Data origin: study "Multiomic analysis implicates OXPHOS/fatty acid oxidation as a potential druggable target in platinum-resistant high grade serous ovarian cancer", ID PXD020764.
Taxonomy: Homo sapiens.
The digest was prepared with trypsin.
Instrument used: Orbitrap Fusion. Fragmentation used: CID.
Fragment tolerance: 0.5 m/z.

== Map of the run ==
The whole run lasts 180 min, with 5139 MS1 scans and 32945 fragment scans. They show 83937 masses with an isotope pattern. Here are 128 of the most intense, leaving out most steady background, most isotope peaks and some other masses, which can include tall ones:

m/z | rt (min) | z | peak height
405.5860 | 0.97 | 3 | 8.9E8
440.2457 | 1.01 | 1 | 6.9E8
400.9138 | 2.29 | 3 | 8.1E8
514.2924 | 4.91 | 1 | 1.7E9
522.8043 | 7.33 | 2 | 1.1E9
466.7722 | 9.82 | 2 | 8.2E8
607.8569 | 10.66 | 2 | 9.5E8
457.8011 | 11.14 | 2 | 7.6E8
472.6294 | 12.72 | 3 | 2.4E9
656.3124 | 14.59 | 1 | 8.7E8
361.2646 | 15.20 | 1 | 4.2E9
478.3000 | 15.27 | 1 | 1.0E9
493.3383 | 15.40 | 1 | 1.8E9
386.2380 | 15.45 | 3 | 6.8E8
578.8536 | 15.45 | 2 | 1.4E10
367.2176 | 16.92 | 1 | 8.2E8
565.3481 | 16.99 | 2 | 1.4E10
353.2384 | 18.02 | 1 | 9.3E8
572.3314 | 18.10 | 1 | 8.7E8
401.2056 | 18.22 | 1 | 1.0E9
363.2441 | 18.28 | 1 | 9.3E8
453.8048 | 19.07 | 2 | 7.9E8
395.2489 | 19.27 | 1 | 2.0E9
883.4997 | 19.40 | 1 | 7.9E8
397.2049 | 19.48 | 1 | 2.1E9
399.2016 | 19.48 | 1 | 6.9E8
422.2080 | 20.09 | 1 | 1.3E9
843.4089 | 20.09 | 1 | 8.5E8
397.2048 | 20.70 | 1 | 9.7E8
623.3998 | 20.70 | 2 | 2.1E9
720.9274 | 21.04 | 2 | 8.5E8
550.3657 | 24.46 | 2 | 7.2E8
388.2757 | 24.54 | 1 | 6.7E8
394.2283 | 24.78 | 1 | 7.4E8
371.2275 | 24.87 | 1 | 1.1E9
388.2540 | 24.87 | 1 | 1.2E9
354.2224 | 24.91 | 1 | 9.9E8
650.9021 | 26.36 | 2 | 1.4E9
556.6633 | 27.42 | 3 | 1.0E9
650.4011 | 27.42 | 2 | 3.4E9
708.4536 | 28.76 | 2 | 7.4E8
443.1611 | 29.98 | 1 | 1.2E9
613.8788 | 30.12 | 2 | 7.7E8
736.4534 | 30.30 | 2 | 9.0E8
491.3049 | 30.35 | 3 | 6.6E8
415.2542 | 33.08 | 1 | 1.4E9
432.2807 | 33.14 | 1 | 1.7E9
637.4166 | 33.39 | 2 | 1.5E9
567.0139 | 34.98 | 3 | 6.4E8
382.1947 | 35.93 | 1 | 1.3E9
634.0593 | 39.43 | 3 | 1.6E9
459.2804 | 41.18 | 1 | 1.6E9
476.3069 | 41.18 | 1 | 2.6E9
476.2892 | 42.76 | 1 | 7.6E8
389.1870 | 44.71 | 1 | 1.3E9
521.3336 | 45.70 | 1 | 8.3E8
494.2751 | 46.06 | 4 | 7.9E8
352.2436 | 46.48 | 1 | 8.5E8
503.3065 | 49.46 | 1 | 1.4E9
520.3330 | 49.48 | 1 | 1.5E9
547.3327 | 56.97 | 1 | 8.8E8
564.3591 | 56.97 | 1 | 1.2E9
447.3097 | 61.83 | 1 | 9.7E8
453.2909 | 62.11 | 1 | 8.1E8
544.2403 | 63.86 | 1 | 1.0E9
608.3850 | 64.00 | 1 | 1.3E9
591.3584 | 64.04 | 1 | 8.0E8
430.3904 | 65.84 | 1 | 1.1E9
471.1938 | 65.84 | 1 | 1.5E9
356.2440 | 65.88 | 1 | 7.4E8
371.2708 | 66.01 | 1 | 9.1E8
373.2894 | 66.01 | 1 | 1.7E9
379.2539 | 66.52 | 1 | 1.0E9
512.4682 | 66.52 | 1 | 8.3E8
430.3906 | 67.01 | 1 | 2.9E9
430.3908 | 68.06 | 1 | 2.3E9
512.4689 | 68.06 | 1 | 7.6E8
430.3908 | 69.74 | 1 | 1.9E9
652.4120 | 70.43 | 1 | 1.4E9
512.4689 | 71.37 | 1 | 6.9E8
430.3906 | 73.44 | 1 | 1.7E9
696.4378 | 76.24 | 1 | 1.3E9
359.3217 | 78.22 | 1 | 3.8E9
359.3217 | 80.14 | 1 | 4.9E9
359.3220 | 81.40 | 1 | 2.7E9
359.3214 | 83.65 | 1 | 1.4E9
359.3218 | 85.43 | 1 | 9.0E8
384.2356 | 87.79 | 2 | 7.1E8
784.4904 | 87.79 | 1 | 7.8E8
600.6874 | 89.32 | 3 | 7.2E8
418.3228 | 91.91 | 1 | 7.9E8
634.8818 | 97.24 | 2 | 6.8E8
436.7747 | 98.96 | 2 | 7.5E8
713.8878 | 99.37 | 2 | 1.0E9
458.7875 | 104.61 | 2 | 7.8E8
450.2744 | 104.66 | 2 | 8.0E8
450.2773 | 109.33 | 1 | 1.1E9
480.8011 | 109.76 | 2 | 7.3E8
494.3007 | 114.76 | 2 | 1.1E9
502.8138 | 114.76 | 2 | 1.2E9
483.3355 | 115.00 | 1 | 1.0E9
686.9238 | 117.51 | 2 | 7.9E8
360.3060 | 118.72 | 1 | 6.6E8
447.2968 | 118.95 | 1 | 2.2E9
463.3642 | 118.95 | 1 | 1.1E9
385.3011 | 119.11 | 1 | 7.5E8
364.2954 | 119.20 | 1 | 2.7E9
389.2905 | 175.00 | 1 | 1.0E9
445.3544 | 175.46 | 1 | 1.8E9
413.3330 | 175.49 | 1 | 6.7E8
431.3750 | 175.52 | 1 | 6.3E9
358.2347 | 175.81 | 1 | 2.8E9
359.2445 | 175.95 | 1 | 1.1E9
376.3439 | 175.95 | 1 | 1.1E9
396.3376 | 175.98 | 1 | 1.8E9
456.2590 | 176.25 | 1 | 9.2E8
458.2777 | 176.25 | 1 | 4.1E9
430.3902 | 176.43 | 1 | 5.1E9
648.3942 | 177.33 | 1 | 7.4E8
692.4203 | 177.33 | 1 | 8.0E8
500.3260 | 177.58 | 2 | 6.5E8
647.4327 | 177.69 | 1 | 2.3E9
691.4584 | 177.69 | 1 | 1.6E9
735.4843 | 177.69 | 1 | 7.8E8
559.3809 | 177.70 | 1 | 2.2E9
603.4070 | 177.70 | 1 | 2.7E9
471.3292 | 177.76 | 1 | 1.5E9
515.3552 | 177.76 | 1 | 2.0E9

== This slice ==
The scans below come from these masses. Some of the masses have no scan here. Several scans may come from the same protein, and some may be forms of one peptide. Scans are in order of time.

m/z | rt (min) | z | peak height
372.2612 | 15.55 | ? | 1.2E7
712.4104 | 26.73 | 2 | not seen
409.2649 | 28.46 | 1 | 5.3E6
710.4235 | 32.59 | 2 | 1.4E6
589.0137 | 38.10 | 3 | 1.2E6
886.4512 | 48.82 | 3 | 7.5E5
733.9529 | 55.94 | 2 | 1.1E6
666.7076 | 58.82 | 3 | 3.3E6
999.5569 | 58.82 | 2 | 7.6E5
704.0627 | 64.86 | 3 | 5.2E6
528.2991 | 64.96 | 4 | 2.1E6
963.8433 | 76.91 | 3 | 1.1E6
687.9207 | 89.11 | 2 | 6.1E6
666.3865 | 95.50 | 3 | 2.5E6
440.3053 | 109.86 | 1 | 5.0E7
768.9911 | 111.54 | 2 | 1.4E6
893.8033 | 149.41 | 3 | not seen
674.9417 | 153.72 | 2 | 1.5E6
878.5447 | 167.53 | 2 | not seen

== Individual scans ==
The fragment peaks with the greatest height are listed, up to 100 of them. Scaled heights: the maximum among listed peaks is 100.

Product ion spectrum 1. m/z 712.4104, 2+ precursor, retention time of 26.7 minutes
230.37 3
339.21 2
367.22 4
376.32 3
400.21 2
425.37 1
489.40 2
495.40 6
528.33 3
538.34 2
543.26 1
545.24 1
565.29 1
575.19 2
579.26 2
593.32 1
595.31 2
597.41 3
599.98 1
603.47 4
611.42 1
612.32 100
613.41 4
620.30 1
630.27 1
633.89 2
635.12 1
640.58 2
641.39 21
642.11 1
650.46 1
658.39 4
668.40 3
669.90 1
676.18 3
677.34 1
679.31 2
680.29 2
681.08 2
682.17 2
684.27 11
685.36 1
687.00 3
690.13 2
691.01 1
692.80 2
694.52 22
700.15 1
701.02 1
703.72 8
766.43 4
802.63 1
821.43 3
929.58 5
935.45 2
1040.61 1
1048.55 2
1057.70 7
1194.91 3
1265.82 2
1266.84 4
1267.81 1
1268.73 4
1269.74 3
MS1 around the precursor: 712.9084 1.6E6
Match: [+229.1629]-HQYYNLK[+229.1629]
Probability: 99%
Source protein: General transcription factor IIF subunit 2 (GTF2F2, P13984)
What each peak is: 376.32: y(1), 489.40: y(2), 603.47: y(3), 766.43: y(4), 929.58: y(5), 1057.70: y(6), 367.22: b(1), 495.40: b(2), 658.39: b(3), 821.43: b(4), 935.45: b(5), 1048.55: b(6), 641.39: b(3)-NH3

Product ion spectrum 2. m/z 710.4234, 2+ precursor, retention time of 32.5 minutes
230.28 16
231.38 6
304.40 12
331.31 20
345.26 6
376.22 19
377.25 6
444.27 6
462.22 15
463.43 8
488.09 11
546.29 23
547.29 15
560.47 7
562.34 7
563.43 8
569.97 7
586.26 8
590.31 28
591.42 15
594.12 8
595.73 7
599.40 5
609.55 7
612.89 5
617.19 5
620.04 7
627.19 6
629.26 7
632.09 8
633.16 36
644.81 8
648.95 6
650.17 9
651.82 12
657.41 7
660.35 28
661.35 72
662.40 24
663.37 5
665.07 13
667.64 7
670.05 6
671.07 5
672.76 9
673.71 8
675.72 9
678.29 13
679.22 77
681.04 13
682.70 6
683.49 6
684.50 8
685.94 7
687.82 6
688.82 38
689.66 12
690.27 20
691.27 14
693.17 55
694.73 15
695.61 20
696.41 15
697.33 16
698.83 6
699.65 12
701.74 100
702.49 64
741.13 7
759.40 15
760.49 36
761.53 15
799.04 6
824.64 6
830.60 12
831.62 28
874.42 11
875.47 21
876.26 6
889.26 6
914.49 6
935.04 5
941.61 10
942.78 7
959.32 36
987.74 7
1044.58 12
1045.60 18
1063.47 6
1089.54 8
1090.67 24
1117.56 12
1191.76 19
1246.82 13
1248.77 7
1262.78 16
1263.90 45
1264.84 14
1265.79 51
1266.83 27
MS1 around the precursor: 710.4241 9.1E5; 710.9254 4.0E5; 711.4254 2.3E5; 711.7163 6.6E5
Match: [+229.1629]-TMQAVNK[+42.0106]K[+229.1629]
Probability: 99%
Source protein: Charged multivesicular body protein 2b (CHMP2B, Q9UQN3)
What each peak is: 376.22: y(1), 546.29: y(2), 660.35: y(3), 759.40: y(4), 830.60: y(5), 1089.54: y(7), 331.31: b(1), 462.22: b(2), 590.31: b(3), 661.35: b(4), 760.49: b(5), 874.42: b(6), 1044.58: b(7), 941.61: y(6)-NH3, 444.27: b(2)-H2O, 562.34: a(3), 701.74: prec-H2O(2+), 377.25: y(1) 13C, 662.40: b(4) 13C, 761.53: b(5) 13C, 942.78: y(6)-NH3 13C

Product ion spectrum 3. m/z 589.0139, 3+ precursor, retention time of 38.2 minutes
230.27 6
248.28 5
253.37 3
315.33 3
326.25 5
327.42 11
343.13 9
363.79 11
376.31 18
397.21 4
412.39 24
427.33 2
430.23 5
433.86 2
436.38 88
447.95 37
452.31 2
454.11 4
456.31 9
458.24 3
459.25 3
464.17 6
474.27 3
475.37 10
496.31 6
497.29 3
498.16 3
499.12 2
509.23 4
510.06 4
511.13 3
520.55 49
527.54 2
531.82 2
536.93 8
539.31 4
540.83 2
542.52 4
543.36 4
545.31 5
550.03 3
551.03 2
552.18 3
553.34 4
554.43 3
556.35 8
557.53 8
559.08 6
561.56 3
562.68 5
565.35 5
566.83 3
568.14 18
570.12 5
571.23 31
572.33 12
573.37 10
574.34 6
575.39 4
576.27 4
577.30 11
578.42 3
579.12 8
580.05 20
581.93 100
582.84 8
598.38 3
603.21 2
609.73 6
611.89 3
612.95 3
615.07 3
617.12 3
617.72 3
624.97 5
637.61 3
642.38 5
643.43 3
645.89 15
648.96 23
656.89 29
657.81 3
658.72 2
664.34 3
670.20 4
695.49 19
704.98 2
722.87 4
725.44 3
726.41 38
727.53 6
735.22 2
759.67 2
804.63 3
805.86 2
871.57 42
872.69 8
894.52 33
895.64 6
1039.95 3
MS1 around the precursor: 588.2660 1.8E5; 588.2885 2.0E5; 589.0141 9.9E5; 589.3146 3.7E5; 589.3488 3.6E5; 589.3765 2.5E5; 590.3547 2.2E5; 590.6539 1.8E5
Match: [+229.1629]-EAPAQPAPEK[+42.0106]VK[+229.1629]
Probability: 99%
Source protein: Splicing factor 3A subunit 2 (SF3A2, Q15428)
What each peak is: 376.31: y(1), 475.37: y(2), 871.57: y(5), 436.38: y(5)(2+), 520.55: y(7)(2+), 430.23: b(2), 598.38: b(4), 726.41: b(5), 363.79: b(5)(2+), 412.39: b(6)(2+), 894.52: b(7), 447.95: b(7)(2+), 645.89: b(10)(2+), 695.49: b(11)(2+), 727.53: b(5) 13C, 872.69: y(5) 13C, 895.64: b(7) 13C

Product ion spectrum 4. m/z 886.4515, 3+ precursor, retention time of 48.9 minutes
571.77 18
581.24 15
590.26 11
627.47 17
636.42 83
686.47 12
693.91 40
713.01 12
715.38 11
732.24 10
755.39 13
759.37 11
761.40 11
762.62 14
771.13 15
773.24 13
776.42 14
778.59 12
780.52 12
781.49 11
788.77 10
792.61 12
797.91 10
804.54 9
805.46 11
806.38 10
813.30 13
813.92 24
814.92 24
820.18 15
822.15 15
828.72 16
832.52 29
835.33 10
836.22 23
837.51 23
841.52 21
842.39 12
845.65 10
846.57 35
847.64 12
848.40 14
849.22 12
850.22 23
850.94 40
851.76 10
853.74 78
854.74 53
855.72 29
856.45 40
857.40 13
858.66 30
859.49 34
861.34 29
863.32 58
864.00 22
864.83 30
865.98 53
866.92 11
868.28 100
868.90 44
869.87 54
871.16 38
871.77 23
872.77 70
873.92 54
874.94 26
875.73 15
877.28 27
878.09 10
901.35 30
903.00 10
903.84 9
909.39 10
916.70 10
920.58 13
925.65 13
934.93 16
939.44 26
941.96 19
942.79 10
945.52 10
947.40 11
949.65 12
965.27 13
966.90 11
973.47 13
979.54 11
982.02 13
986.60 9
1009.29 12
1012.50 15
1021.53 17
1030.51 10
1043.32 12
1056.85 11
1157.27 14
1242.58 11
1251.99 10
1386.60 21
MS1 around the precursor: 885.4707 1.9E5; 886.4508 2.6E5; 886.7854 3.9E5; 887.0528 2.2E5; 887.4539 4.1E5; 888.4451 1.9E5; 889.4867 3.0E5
Match: [+229.1629]-TGQVYYNTDDEREGGSVLVK[+42.0106]R
Probability: 95%
Source protein: Grainyhead-like protein 2 homolog (GRHL2, Q6ISB3)
What each peak is: 986.60: y(9), 571.77: y(10)(2+), 636.42: y(11)(2+), 901.35: b(13)(2+), 1157.27: b(19)(2+), 693.91: y(12)(2+) or b(10)(2+), 1386.60: b(10) or y(12)

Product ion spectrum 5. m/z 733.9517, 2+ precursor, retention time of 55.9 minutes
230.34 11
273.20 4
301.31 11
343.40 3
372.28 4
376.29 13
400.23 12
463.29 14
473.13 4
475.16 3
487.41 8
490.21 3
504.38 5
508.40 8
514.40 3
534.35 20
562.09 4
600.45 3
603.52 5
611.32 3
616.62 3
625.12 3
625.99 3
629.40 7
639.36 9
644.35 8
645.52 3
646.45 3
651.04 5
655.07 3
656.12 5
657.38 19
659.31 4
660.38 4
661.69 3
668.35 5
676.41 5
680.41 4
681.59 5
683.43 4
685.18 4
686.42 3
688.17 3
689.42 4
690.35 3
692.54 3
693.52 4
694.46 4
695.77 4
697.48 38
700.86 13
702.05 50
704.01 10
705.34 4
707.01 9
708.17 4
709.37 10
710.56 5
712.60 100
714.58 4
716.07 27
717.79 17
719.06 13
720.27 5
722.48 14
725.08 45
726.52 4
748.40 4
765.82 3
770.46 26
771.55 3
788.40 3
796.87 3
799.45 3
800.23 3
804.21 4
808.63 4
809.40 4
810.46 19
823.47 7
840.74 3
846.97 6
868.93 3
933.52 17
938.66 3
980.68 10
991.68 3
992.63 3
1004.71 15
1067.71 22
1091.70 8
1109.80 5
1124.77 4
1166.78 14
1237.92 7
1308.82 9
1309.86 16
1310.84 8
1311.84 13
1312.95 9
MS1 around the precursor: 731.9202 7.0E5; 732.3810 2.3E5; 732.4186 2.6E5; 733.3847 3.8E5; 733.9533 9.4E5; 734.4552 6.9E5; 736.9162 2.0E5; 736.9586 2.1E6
Match: [+229.1629]-AVSK[+42.0106]LYASK[+229.1629]
Probability: 99%
Source protein: Charged multivesicular body protein 3 (CHMP3, Q9Y3E7)
What each peak is: 376.29: y(1), 463.29: y(2), 534.35: y(3), 697.48: y(4), 810.46: y(5), 980.68: y(6), 1067.71: y(7), 1166.78: y(8), 301.31: b(1), 400.23: b(2), 487.41: b(3), 657.38: b(4), 770.46: b(5), 933.52: b(6), 1004.71: b(7), 1091.70: b(8), 680.41: y(4)-NH3, 639.36: b(4)-H2O, 273.20: a(1), 372.28: a(2), 725.08: prec-H2O(2+), 771.55: b(5) 13C

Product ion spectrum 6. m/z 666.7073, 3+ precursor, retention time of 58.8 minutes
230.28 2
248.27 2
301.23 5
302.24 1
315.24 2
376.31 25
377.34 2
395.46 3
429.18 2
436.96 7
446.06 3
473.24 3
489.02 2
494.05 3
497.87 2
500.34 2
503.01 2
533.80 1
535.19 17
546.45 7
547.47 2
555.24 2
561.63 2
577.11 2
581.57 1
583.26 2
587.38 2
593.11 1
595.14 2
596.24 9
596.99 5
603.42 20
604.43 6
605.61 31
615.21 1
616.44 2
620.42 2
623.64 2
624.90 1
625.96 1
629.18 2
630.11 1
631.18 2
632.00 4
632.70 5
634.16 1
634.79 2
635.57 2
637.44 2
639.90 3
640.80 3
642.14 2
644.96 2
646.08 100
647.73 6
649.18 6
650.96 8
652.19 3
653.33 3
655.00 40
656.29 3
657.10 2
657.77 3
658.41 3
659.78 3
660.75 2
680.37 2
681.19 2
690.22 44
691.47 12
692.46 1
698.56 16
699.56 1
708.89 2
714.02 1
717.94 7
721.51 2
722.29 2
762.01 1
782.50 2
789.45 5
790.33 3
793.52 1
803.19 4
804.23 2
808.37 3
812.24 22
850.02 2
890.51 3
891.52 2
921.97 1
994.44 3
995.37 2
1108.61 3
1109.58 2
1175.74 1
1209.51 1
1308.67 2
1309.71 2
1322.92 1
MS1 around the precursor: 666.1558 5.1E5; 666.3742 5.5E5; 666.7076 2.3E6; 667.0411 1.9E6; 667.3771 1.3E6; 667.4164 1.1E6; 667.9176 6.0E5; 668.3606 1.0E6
Match: [+229.1629]-APPPESWNTVSGK[+42.0106]K[+229.1629]
Probability: 99%
Source protein: OTU domain-containing protein 4 (OTUD4, Q01804)
What each peak is: 376.31: y(1), 546.45: y(2), 603.42: y(3), 789.45: y(5), 395.46: y(5)(2+), 890.51: y(6), 503.01: y(7)(2+), 301.23: b(1), 721.51: b(5), 808.37: b(6), 994.44: b(7), 1108.61: b(8), 605.61: b(9)(2+), 655.00: b(10)(2+), 698.56: b(11)(2+), 812.24: b(13)(2+), 646.08: b(10)-H2O(2+), 717.94: b(12)-H2O(2+), 596.24: y(8)(2+) or b(9)-H2O(2+), 377.34: y(1) 13C, 547.47: y(2) 13C, 604.43: y(3) 13C, 891.52: y(6) 13C, 995.37: b(7) 13C, 1109.58: b(8) 13C

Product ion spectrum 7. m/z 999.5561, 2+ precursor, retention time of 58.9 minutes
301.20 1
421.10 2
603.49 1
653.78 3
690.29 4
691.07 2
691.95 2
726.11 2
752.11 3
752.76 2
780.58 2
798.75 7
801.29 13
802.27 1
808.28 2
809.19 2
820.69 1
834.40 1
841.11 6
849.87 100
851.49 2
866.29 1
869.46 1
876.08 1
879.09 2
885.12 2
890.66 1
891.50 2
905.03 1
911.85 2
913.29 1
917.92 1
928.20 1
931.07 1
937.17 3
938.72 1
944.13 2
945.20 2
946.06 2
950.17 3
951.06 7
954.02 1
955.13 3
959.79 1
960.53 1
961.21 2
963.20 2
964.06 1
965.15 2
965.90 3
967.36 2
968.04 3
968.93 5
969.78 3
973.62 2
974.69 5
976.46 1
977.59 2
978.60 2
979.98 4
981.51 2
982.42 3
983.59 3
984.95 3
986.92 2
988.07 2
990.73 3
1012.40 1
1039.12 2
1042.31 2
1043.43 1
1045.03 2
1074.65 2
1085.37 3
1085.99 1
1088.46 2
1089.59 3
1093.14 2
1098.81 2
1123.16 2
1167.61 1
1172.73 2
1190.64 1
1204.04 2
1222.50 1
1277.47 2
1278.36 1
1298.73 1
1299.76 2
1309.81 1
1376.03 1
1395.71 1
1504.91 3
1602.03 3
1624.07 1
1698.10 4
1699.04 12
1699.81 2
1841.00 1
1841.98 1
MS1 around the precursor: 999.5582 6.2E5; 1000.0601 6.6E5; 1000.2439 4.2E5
Match: [+229.1629]-APPPESWNTVSGK[+42.0106]K[+229.1629]
Probability: 95%
Source protein: OTU domain-containing protein 4 (OTUD4, Q01804)
What each peak is: 690.29: y(4), 801.29: y(12)(2+), 1698.10: y(13), 849.87: y(13)(2+), 990.73: prec-H2O(2+)

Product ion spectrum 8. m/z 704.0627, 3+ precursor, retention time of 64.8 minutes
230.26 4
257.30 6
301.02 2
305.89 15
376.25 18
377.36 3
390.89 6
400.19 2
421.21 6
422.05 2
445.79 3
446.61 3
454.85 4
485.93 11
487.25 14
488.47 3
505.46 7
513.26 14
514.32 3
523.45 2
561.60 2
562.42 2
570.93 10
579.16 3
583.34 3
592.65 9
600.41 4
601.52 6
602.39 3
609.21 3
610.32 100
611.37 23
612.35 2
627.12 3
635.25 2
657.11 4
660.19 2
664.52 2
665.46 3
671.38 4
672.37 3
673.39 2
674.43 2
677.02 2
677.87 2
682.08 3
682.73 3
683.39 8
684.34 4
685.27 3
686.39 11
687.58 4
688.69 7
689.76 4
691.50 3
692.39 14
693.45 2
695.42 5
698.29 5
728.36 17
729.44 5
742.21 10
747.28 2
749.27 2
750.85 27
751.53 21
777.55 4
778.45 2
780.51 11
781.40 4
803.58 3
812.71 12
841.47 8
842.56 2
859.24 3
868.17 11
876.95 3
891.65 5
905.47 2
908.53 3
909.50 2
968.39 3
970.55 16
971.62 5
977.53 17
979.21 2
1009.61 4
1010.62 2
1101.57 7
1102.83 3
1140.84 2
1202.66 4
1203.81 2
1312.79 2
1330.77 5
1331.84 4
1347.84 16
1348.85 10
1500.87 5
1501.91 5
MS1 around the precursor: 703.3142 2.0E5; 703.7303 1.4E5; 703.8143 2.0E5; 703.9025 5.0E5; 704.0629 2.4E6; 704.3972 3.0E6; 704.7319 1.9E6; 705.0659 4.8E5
Match: [+229.1629]-AADLQLEMTQK[+42.0106]PHK[+229.1629]
Probability: 99%
Source protein: Branched-chain-amino-acid aminotransferase, mitochondrial (BCAT2, O15382)
What each peak is: 376.25: y(1), 513.26: y(2), 610.32: y(3), 305.89: y(3)(2+), 780.51: y(4), 908.53: y(5), 1009.61: y(6), 570.93: y(7)(2+), 692.39: y(9)(2+), 812.71: y(11)(2+), 905.47: y(13)(2+), 487.25: b(3), 600.41: b(4), 728.36: b(5), 841.47: b(6), 970.55: b(7), 485.93: b(7)(2+), 1101.57: b(8), 1202.66: b(9), 1330.77: b(10), 1500.87: b(11), 750.85: b(11)(2+), 868.17: b(13)(2+), 592.65: b(9)-H2O(2+), 742.21: b(11)-H2O(2+) or b(11)-NH3(2+), 377.36: y(1) 13C, 514.32: y(2) 13C, 611.37: y(3) 13C, 729.44: b(5) 13C, 781.40: y(4) 13C, 842.56: b(6) 13C, 909.50: y(5) 13C, 971.62: b(7) 13C, 1010.62: y(6) 13C, 1203.81: b(9) 13C, 1331.84: b(10) 13C, 1501.91: b(11) 13C

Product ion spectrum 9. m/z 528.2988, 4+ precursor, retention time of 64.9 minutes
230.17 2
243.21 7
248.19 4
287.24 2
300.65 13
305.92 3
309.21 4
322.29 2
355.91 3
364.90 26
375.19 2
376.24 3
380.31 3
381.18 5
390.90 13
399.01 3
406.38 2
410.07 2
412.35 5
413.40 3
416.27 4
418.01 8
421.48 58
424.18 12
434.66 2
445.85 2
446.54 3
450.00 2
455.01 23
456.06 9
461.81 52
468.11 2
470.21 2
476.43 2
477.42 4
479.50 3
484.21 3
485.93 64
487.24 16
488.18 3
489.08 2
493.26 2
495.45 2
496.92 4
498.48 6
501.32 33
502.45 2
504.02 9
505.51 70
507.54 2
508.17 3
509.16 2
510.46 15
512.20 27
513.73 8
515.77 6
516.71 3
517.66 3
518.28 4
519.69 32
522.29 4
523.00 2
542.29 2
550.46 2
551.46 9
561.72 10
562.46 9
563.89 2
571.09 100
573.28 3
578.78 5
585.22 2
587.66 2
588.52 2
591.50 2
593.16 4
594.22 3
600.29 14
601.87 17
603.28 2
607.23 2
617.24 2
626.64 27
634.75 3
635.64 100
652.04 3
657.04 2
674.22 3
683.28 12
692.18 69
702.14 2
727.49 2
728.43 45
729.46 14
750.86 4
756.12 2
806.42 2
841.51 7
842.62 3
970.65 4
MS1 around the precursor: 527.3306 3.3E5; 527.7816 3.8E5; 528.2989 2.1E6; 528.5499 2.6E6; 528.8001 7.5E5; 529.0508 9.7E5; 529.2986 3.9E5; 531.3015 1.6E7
Same neutral mass as scan 8, at another charge and at about the same time. Shared peaks include that scan's b(4), b(5), b(6), b(7), b(7)(2+), y(1), y(7)(2+) and y(9)(2+).
Match: [+229.1629]-AADLQLEMTQK[+42.0106]PHK[+229.1629]
Probability: 99%
Source protein: Branched-chain-amino-acid aminotransferase, mitochondrial (BCAT2, O15382)
What each peak is: 376.24: y(1), 390.90: y(4)(2+), 455.01: y(5)(2+), 505.51: y(6)(2+), 571.09: y(7)(2+), 635.64: y(8)(2+), 424.18: y(8)(3+), 692.18: y(9)(2+), 461.81: y(9)(3+), 487.24: b(3), 600.29: b(4), 300.65: b(4)(2+), 728.43: b(5), 364.90: b(5)(2+), 841.51: b(6), 970.65: b(7), 485.93: b(7)(2+), 551.46: b(8)(2+), 601.87: b(9)(2+), 488.18: b(3) 13C, 729.46: b(5) 13C, 842.62: b(6) 13C

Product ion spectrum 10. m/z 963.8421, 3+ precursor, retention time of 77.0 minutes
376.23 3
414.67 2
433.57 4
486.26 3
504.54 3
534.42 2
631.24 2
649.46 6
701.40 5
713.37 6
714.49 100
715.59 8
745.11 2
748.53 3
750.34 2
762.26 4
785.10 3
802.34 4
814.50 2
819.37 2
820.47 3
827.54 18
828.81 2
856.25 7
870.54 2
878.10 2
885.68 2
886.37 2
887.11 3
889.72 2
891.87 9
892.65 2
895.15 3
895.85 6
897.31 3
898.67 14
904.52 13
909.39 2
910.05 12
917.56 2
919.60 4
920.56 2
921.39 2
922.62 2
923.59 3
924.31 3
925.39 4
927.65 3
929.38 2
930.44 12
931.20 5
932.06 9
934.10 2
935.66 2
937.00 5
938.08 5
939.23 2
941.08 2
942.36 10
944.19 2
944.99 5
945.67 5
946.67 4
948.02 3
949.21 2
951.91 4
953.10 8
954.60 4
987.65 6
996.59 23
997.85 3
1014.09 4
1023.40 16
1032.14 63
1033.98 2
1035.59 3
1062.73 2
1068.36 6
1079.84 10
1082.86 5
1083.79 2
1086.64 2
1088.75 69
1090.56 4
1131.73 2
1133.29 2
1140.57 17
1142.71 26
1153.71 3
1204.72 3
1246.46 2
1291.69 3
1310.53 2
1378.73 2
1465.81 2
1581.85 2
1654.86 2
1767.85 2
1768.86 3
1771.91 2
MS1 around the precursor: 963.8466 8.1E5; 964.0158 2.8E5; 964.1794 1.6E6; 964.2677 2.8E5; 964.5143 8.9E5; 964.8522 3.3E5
Match: [+229.1629]-GQASQTQC[+57.0215]NSSSDGK[+42.0106]LAAIPLQK[+229.1629]
Probability: 99%
Source protein: Grainyhead-like protein 2 homolog (GRHL2, Q6ISB3)
What each peak is: 376.23: y(1), 714.49: y(4), 827.54: y(5), 898.67: y(6), 1082.86: y(8), 486.26: b(3), 701.40: b(5), 930.44: b(7), 1090.56: b(8), 1204.72: b(9), 1291.69: b(10), 1378.73: b(11), 904.52: b(15)(2+), 996.59: b(17)(2+), 1032.14: b(18)(2+), 1088.75: b(19)(2+), 1079.84: b(19)-H2O(2+), 891.87: y(15)-H2O(2+) or y(15)-NH3(2+), 1023.40: b(18)-H2O(2+) or b(18)-NH3(2+), 715.59: y(4) 13C, 1083.79: y(8) 13C

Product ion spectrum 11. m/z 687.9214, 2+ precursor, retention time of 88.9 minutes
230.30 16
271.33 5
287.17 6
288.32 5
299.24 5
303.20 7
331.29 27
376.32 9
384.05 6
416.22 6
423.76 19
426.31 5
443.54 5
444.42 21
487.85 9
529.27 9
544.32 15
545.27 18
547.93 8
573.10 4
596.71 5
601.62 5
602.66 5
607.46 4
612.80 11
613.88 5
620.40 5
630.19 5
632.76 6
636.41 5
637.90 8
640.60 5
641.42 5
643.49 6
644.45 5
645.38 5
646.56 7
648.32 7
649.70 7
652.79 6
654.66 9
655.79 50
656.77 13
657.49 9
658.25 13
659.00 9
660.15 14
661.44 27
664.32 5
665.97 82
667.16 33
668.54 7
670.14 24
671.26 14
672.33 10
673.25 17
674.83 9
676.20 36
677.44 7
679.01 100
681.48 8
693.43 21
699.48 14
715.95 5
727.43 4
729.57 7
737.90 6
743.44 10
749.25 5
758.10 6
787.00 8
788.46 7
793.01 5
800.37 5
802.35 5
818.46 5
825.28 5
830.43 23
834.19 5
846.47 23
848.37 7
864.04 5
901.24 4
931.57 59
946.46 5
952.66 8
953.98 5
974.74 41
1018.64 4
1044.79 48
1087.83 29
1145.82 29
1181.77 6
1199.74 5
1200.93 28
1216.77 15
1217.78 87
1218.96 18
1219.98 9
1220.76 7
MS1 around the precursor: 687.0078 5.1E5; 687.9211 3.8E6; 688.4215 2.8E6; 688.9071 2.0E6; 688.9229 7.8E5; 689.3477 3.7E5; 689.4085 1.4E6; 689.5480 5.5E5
Match: [+229.1629]-TITMK[+42.0106]QLLR
Probability: 99%
Source protein: Branched-chain-amino-acid aminotransferase, mitochondrial (BCAT2, O15382)
What each peak is: 529.27: y(4), 699.48: y(5), 830.43: y(6), 931.57: y(7), 1044.79: y(8), 331.29: b(1), 444.42: b(2), 545.27: b(3), 676.20: b(4), 846.47: b(5), 974.74: b(6), 487.85: b(6)(2+), 1087.83: b(7), 1200.93: b(8), 271.33: y(2)-NH3, 426.31: b(2)-H2O, 303.20: a(1), 679.01: prec-H2O(2+)

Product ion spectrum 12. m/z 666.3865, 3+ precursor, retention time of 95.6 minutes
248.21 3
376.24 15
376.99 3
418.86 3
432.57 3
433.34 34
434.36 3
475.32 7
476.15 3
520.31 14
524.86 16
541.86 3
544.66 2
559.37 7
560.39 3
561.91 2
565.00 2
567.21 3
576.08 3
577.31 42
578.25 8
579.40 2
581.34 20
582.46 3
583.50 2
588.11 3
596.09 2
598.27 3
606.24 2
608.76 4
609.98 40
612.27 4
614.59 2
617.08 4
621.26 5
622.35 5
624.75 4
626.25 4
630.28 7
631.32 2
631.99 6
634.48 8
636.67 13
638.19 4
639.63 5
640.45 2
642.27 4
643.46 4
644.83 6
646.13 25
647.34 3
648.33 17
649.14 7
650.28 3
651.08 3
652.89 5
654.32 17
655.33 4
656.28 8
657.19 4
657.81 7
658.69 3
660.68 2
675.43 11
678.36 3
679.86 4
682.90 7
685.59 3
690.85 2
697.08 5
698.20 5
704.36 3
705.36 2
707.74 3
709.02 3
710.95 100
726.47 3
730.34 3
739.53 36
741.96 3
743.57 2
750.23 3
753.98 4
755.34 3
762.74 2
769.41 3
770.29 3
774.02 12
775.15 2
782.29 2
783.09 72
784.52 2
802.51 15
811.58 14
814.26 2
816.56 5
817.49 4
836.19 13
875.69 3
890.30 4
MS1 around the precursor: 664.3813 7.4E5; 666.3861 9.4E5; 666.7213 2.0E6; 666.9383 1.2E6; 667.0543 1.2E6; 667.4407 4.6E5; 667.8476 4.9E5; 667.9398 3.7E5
Match: [+229.1629]-HPVC[+57.0215]LLVLGMAGSGK[+229.1629]
Probability: 99%
Source protein: GPN-loop GTPase 1 (GPN1, Q9HCN4)
What each peak is: 376.24: y(1), 433.34: y(2), 520.31: y(3), 577.31: y(4), 648.33: y(5), 609.98: b(9)(2+), 675.43: b(10)(2+), 710.95: b(11)(2+), 739.53: b(12)(2+), 783.09: b(13)(2+), 811.58: b(14)(2+), 774.02: b(13)-H2O(2+), 802.51: b(14)-H2O(2+), 524.86: y(9)(2+) or b(7)(2+), 581.34: y(10)(2+) or b(8)(2+), 434.36: y(2) 13C, 578.25: y(4) 13C, 649.14: y(5) 13C

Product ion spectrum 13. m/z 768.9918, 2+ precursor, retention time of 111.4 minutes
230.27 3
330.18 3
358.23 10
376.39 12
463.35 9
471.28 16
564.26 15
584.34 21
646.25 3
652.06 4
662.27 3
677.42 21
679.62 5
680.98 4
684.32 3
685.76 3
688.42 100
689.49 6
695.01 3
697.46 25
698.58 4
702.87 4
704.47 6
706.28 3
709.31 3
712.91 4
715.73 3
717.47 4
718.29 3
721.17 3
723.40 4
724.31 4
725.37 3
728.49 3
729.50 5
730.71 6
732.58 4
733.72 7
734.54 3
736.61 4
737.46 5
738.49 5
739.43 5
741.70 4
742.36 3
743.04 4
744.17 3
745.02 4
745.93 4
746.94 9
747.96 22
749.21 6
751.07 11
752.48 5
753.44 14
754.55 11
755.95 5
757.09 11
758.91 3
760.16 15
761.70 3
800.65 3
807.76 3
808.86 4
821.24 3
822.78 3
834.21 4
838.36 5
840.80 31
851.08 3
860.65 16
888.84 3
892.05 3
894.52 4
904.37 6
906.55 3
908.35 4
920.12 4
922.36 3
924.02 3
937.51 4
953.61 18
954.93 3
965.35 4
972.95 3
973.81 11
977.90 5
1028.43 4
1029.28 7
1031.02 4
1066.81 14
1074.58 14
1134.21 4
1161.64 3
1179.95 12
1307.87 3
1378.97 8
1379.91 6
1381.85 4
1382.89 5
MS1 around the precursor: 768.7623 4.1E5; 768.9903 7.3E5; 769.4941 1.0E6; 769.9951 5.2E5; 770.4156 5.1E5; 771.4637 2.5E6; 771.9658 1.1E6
Match: [+229.1629]-QLLLYLTSK[+229.1629]
Probability: 99%
Source protein: E3 ubiquitin-protein ligase TRIP12 (TRIP12, Q14669)
What each peak is: 376.39: y(1), 463.35: y(2), 564.26: y(3), 677.42: y(4), 840.80: y(5), 953.61: y(6), 1066.81: y(7), 1179.95: y(8), 358.23: b(1), 471.28: b(2), 584.34: b(3), 697.46: b(4), 860.65: b(5), 973.81: b(6), 1074.58: b(7), 679.62: b(4)-H2O, 760.16: prec-H2O(2+), 698.58: b(4) 13C

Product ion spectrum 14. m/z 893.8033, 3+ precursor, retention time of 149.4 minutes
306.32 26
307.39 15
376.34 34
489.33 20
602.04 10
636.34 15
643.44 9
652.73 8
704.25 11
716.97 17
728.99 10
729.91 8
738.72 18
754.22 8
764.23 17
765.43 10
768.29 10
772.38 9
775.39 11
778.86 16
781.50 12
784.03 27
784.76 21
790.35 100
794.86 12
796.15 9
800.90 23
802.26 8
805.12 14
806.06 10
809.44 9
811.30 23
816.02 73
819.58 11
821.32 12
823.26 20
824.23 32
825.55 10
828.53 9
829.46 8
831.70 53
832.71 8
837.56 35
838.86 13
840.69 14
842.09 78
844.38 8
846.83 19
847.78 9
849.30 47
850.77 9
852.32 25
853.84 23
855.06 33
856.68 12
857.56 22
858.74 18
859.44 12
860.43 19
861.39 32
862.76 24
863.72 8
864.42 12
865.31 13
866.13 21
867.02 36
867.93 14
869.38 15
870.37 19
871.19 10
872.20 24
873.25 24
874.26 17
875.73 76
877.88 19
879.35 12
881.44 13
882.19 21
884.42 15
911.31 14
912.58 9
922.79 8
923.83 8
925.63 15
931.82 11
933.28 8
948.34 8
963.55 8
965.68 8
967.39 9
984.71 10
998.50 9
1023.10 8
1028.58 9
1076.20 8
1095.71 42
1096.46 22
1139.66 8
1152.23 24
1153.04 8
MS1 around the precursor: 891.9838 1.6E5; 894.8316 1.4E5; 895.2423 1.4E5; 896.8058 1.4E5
Match: [+229.1629]-SNSSPLQQMTFETSFQFLK[+229.1629] via the M+1 peak
Probability: 90%
Source protein: DNA-directed RNA polymerase I subunit RPA1 (POLR1A, O95602)
What each peak is: 376.34: y(1), 489.33: y(2), 636.34: y(3), 998.50: y(6), 602.04: b(9)(2+), 790.35: b(12)(2+), 884.42: b(14)(2+), 1095.71: b(17)(2+), 1152.23: b(18)(2+), 875.73: b(14)-H2O(2+)

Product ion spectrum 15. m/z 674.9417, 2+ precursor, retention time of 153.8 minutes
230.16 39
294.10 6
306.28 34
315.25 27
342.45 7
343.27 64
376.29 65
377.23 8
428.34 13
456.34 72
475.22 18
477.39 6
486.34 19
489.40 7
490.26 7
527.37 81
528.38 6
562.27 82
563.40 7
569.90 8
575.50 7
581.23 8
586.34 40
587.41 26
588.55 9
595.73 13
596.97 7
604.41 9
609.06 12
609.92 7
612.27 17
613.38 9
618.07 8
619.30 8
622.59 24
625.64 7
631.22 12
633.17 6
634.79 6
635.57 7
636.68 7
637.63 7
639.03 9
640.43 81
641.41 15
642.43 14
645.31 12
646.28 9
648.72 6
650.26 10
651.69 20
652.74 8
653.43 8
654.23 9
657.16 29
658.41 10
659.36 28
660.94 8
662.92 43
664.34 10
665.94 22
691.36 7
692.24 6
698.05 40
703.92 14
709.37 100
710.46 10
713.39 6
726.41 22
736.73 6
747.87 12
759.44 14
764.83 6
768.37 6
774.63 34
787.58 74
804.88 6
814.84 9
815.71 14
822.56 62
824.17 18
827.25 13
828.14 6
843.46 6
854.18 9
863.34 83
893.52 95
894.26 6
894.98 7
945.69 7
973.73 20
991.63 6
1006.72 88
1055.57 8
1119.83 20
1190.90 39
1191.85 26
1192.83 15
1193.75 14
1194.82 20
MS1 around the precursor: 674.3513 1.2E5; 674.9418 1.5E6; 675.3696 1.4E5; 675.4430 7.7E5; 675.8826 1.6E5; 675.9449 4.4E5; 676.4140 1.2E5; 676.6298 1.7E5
Match: [+229.1629]-LIALFWK[+229.1629]
Probability: 50%
Other possibilities: [+229.1629]-LLAIFWK[+229.1629] 50%
Source protein: DNA-directed RNA polymerase I subunit RPA1 (POLR1A, O95602) (or a close relative)
What each peak is, taking the likeliest candidate: 376.29: y(1), 562.27: y(2), 709.37: y(3), 822.56: y(4), 893.52: y(5), 1006.72: y(6), 343.27: b(1), 456.34: b(2), 527.37: b(3), 640.43: b(4), 787.58: b(5), 973.73: b(6), 691.36: y(3)-H2O, 315.25: a(1), 428.34: a(2), 945.69: a(6), 665.94: prec-H2O(2+), 377.23: y(1) 13C, 528.38: b(3) 13C, 563.40: y(2) 13C, 641.41: b(4) 13C, 710.46: y(3) 13C

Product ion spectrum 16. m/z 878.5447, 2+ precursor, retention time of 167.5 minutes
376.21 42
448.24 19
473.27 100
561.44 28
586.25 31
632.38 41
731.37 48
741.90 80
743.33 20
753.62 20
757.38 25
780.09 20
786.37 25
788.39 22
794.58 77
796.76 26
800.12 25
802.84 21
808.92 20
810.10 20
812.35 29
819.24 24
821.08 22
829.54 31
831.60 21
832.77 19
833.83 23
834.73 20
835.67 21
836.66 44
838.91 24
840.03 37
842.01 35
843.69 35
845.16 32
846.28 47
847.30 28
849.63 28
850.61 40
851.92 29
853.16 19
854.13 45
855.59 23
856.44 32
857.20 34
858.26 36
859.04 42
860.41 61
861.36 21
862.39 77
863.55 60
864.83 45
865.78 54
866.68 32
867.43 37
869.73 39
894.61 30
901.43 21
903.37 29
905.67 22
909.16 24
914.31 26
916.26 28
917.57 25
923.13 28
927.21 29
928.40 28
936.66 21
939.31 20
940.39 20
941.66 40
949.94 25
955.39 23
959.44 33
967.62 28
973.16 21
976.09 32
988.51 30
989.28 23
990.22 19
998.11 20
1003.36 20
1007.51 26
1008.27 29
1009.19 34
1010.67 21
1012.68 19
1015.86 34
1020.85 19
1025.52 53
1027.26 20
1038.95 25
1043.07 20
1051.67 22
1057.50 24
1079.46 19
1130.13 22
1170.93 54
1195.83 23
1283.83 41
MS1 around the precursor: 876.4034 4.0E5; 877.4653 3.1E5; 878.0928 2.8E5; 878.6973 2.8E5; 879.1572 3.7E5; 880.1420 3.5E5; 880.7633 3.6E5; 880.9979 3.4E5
Match: [+229.1629]-AFIAVYYLLPK[+229.1629]
Probability: 99%
Source protein: Cyclin-D1-binding protein 1 (CCNDBP1, O95273)
What each peak is: 376.21: y(1), 473.27: y(2), 586.25: y(3), 862.39: y(5), 1025.52: y(6), 448.24: b(2), 561.44: b(3), 632.38: b(4), 731.37: b(5), 894.61: b(6), 1057.50: b(7), 1283.83: b(9), 869.73: prec-H2O(2+)

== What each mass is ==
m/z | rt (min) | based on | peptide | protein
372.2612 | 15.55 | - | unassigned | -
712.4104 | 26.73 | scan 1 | [+229.1629]-HQYYNLK[+229.1629] | GTF2F2
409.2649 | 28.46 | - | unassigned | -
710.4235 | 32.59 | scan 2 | [+229.1629]-TMQAVNK[+42.0106]K[+229.1629] | CHMP2B
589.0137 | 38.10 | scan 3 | [+229.1629]-EAPAQPAPEK[+42.0106]VK[+229.1629] | SF3A2
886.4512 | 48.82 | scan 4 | [+229.1629]-TGQVYYNTDDEREGGSVLVK[+42.0106]R | GRHL2
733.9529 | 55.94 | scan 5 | [+229.1629]-AVSK[+42.0106]LYASK[+229.1629] | CHMP3
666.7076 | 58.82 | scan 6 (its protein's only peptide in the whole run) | [+229.1629]-APPPESWNTVSGK[+42.0106]K[+229.1629] | OTUD4 (rests on one peptide)
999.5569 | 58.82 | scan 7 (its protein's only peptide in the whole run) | [+229.1629]-APPPESWNTVSGK[+42.0106]K[+229.1629] | OTUD4 (rests on one peptide)
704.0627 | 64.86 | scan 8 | [+229.1629]-AADLQLEMTQK[+42.0106]PHK[+229.1629] | BCAT2
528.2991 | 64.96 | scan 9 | [+229.1629]-AADLQLEMTQK[+42.0106]PHK[+229.1629] | BCAT2
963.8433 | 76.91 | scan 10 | [+229.1629]-GQASQTQC[+57.0215]NSSSDGK[+42.0106]LAAIPLQK[+229.1629] | GRHL2
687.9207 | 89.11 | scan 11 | [+229.1629]-TITMK[+42.0106]QLLR | BCAT2
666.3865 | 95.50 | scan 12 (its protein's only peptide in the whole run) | [+229.1629]-HPVC[+57.0215]LLVLGMAGSGK[+229.1629] | GPN1 (rests on one peptide)
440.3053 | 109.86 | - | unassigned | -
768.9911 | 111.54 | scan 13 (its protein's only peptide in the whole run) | [+229.1629]-QLLLYLTSK[+229.1629] | TRIP12 (rests on one peptide)
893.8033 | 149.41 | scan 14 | [+229.1629]-SNSSPLQQMTFETSFQFLK[+229.1629] via the M+1 peak | POLR1A
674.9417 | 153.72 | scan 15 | [+229.1629]-LIALFWK[+229.1629] (I or L uncertain) | POLR1A (or a close relative)
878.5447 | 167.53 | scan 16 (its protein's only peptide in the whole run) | [+229.1629]-AFIAVYYLLPK[+229.1629] | CCNDBP1 (rests on one peptide)

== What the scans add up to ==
- Scans 4 and 10: 2 peptides of Grainyhead-like protein 2 homolog (GRHL2, Q6ISB3). These scans cover residues 439-461 and 493-513 of its 625 residues.
- Scans 8, 9 and 11: 2 peptides of Branched-chain-amino-acid aminotransferase, mitochondrial (BCAT2, O15382). These scans cover residues 34-47 and 317-325 of its 392 residues.
- Scans 14 and 15: 2 peptides of DNA-directed RNA polymerase I subunit RPA1 (POLR1A, O95602). These scans cover residues 191-197 and 1664-1682 of its 1720 residues. 1 of the peptides could also come from a close relative.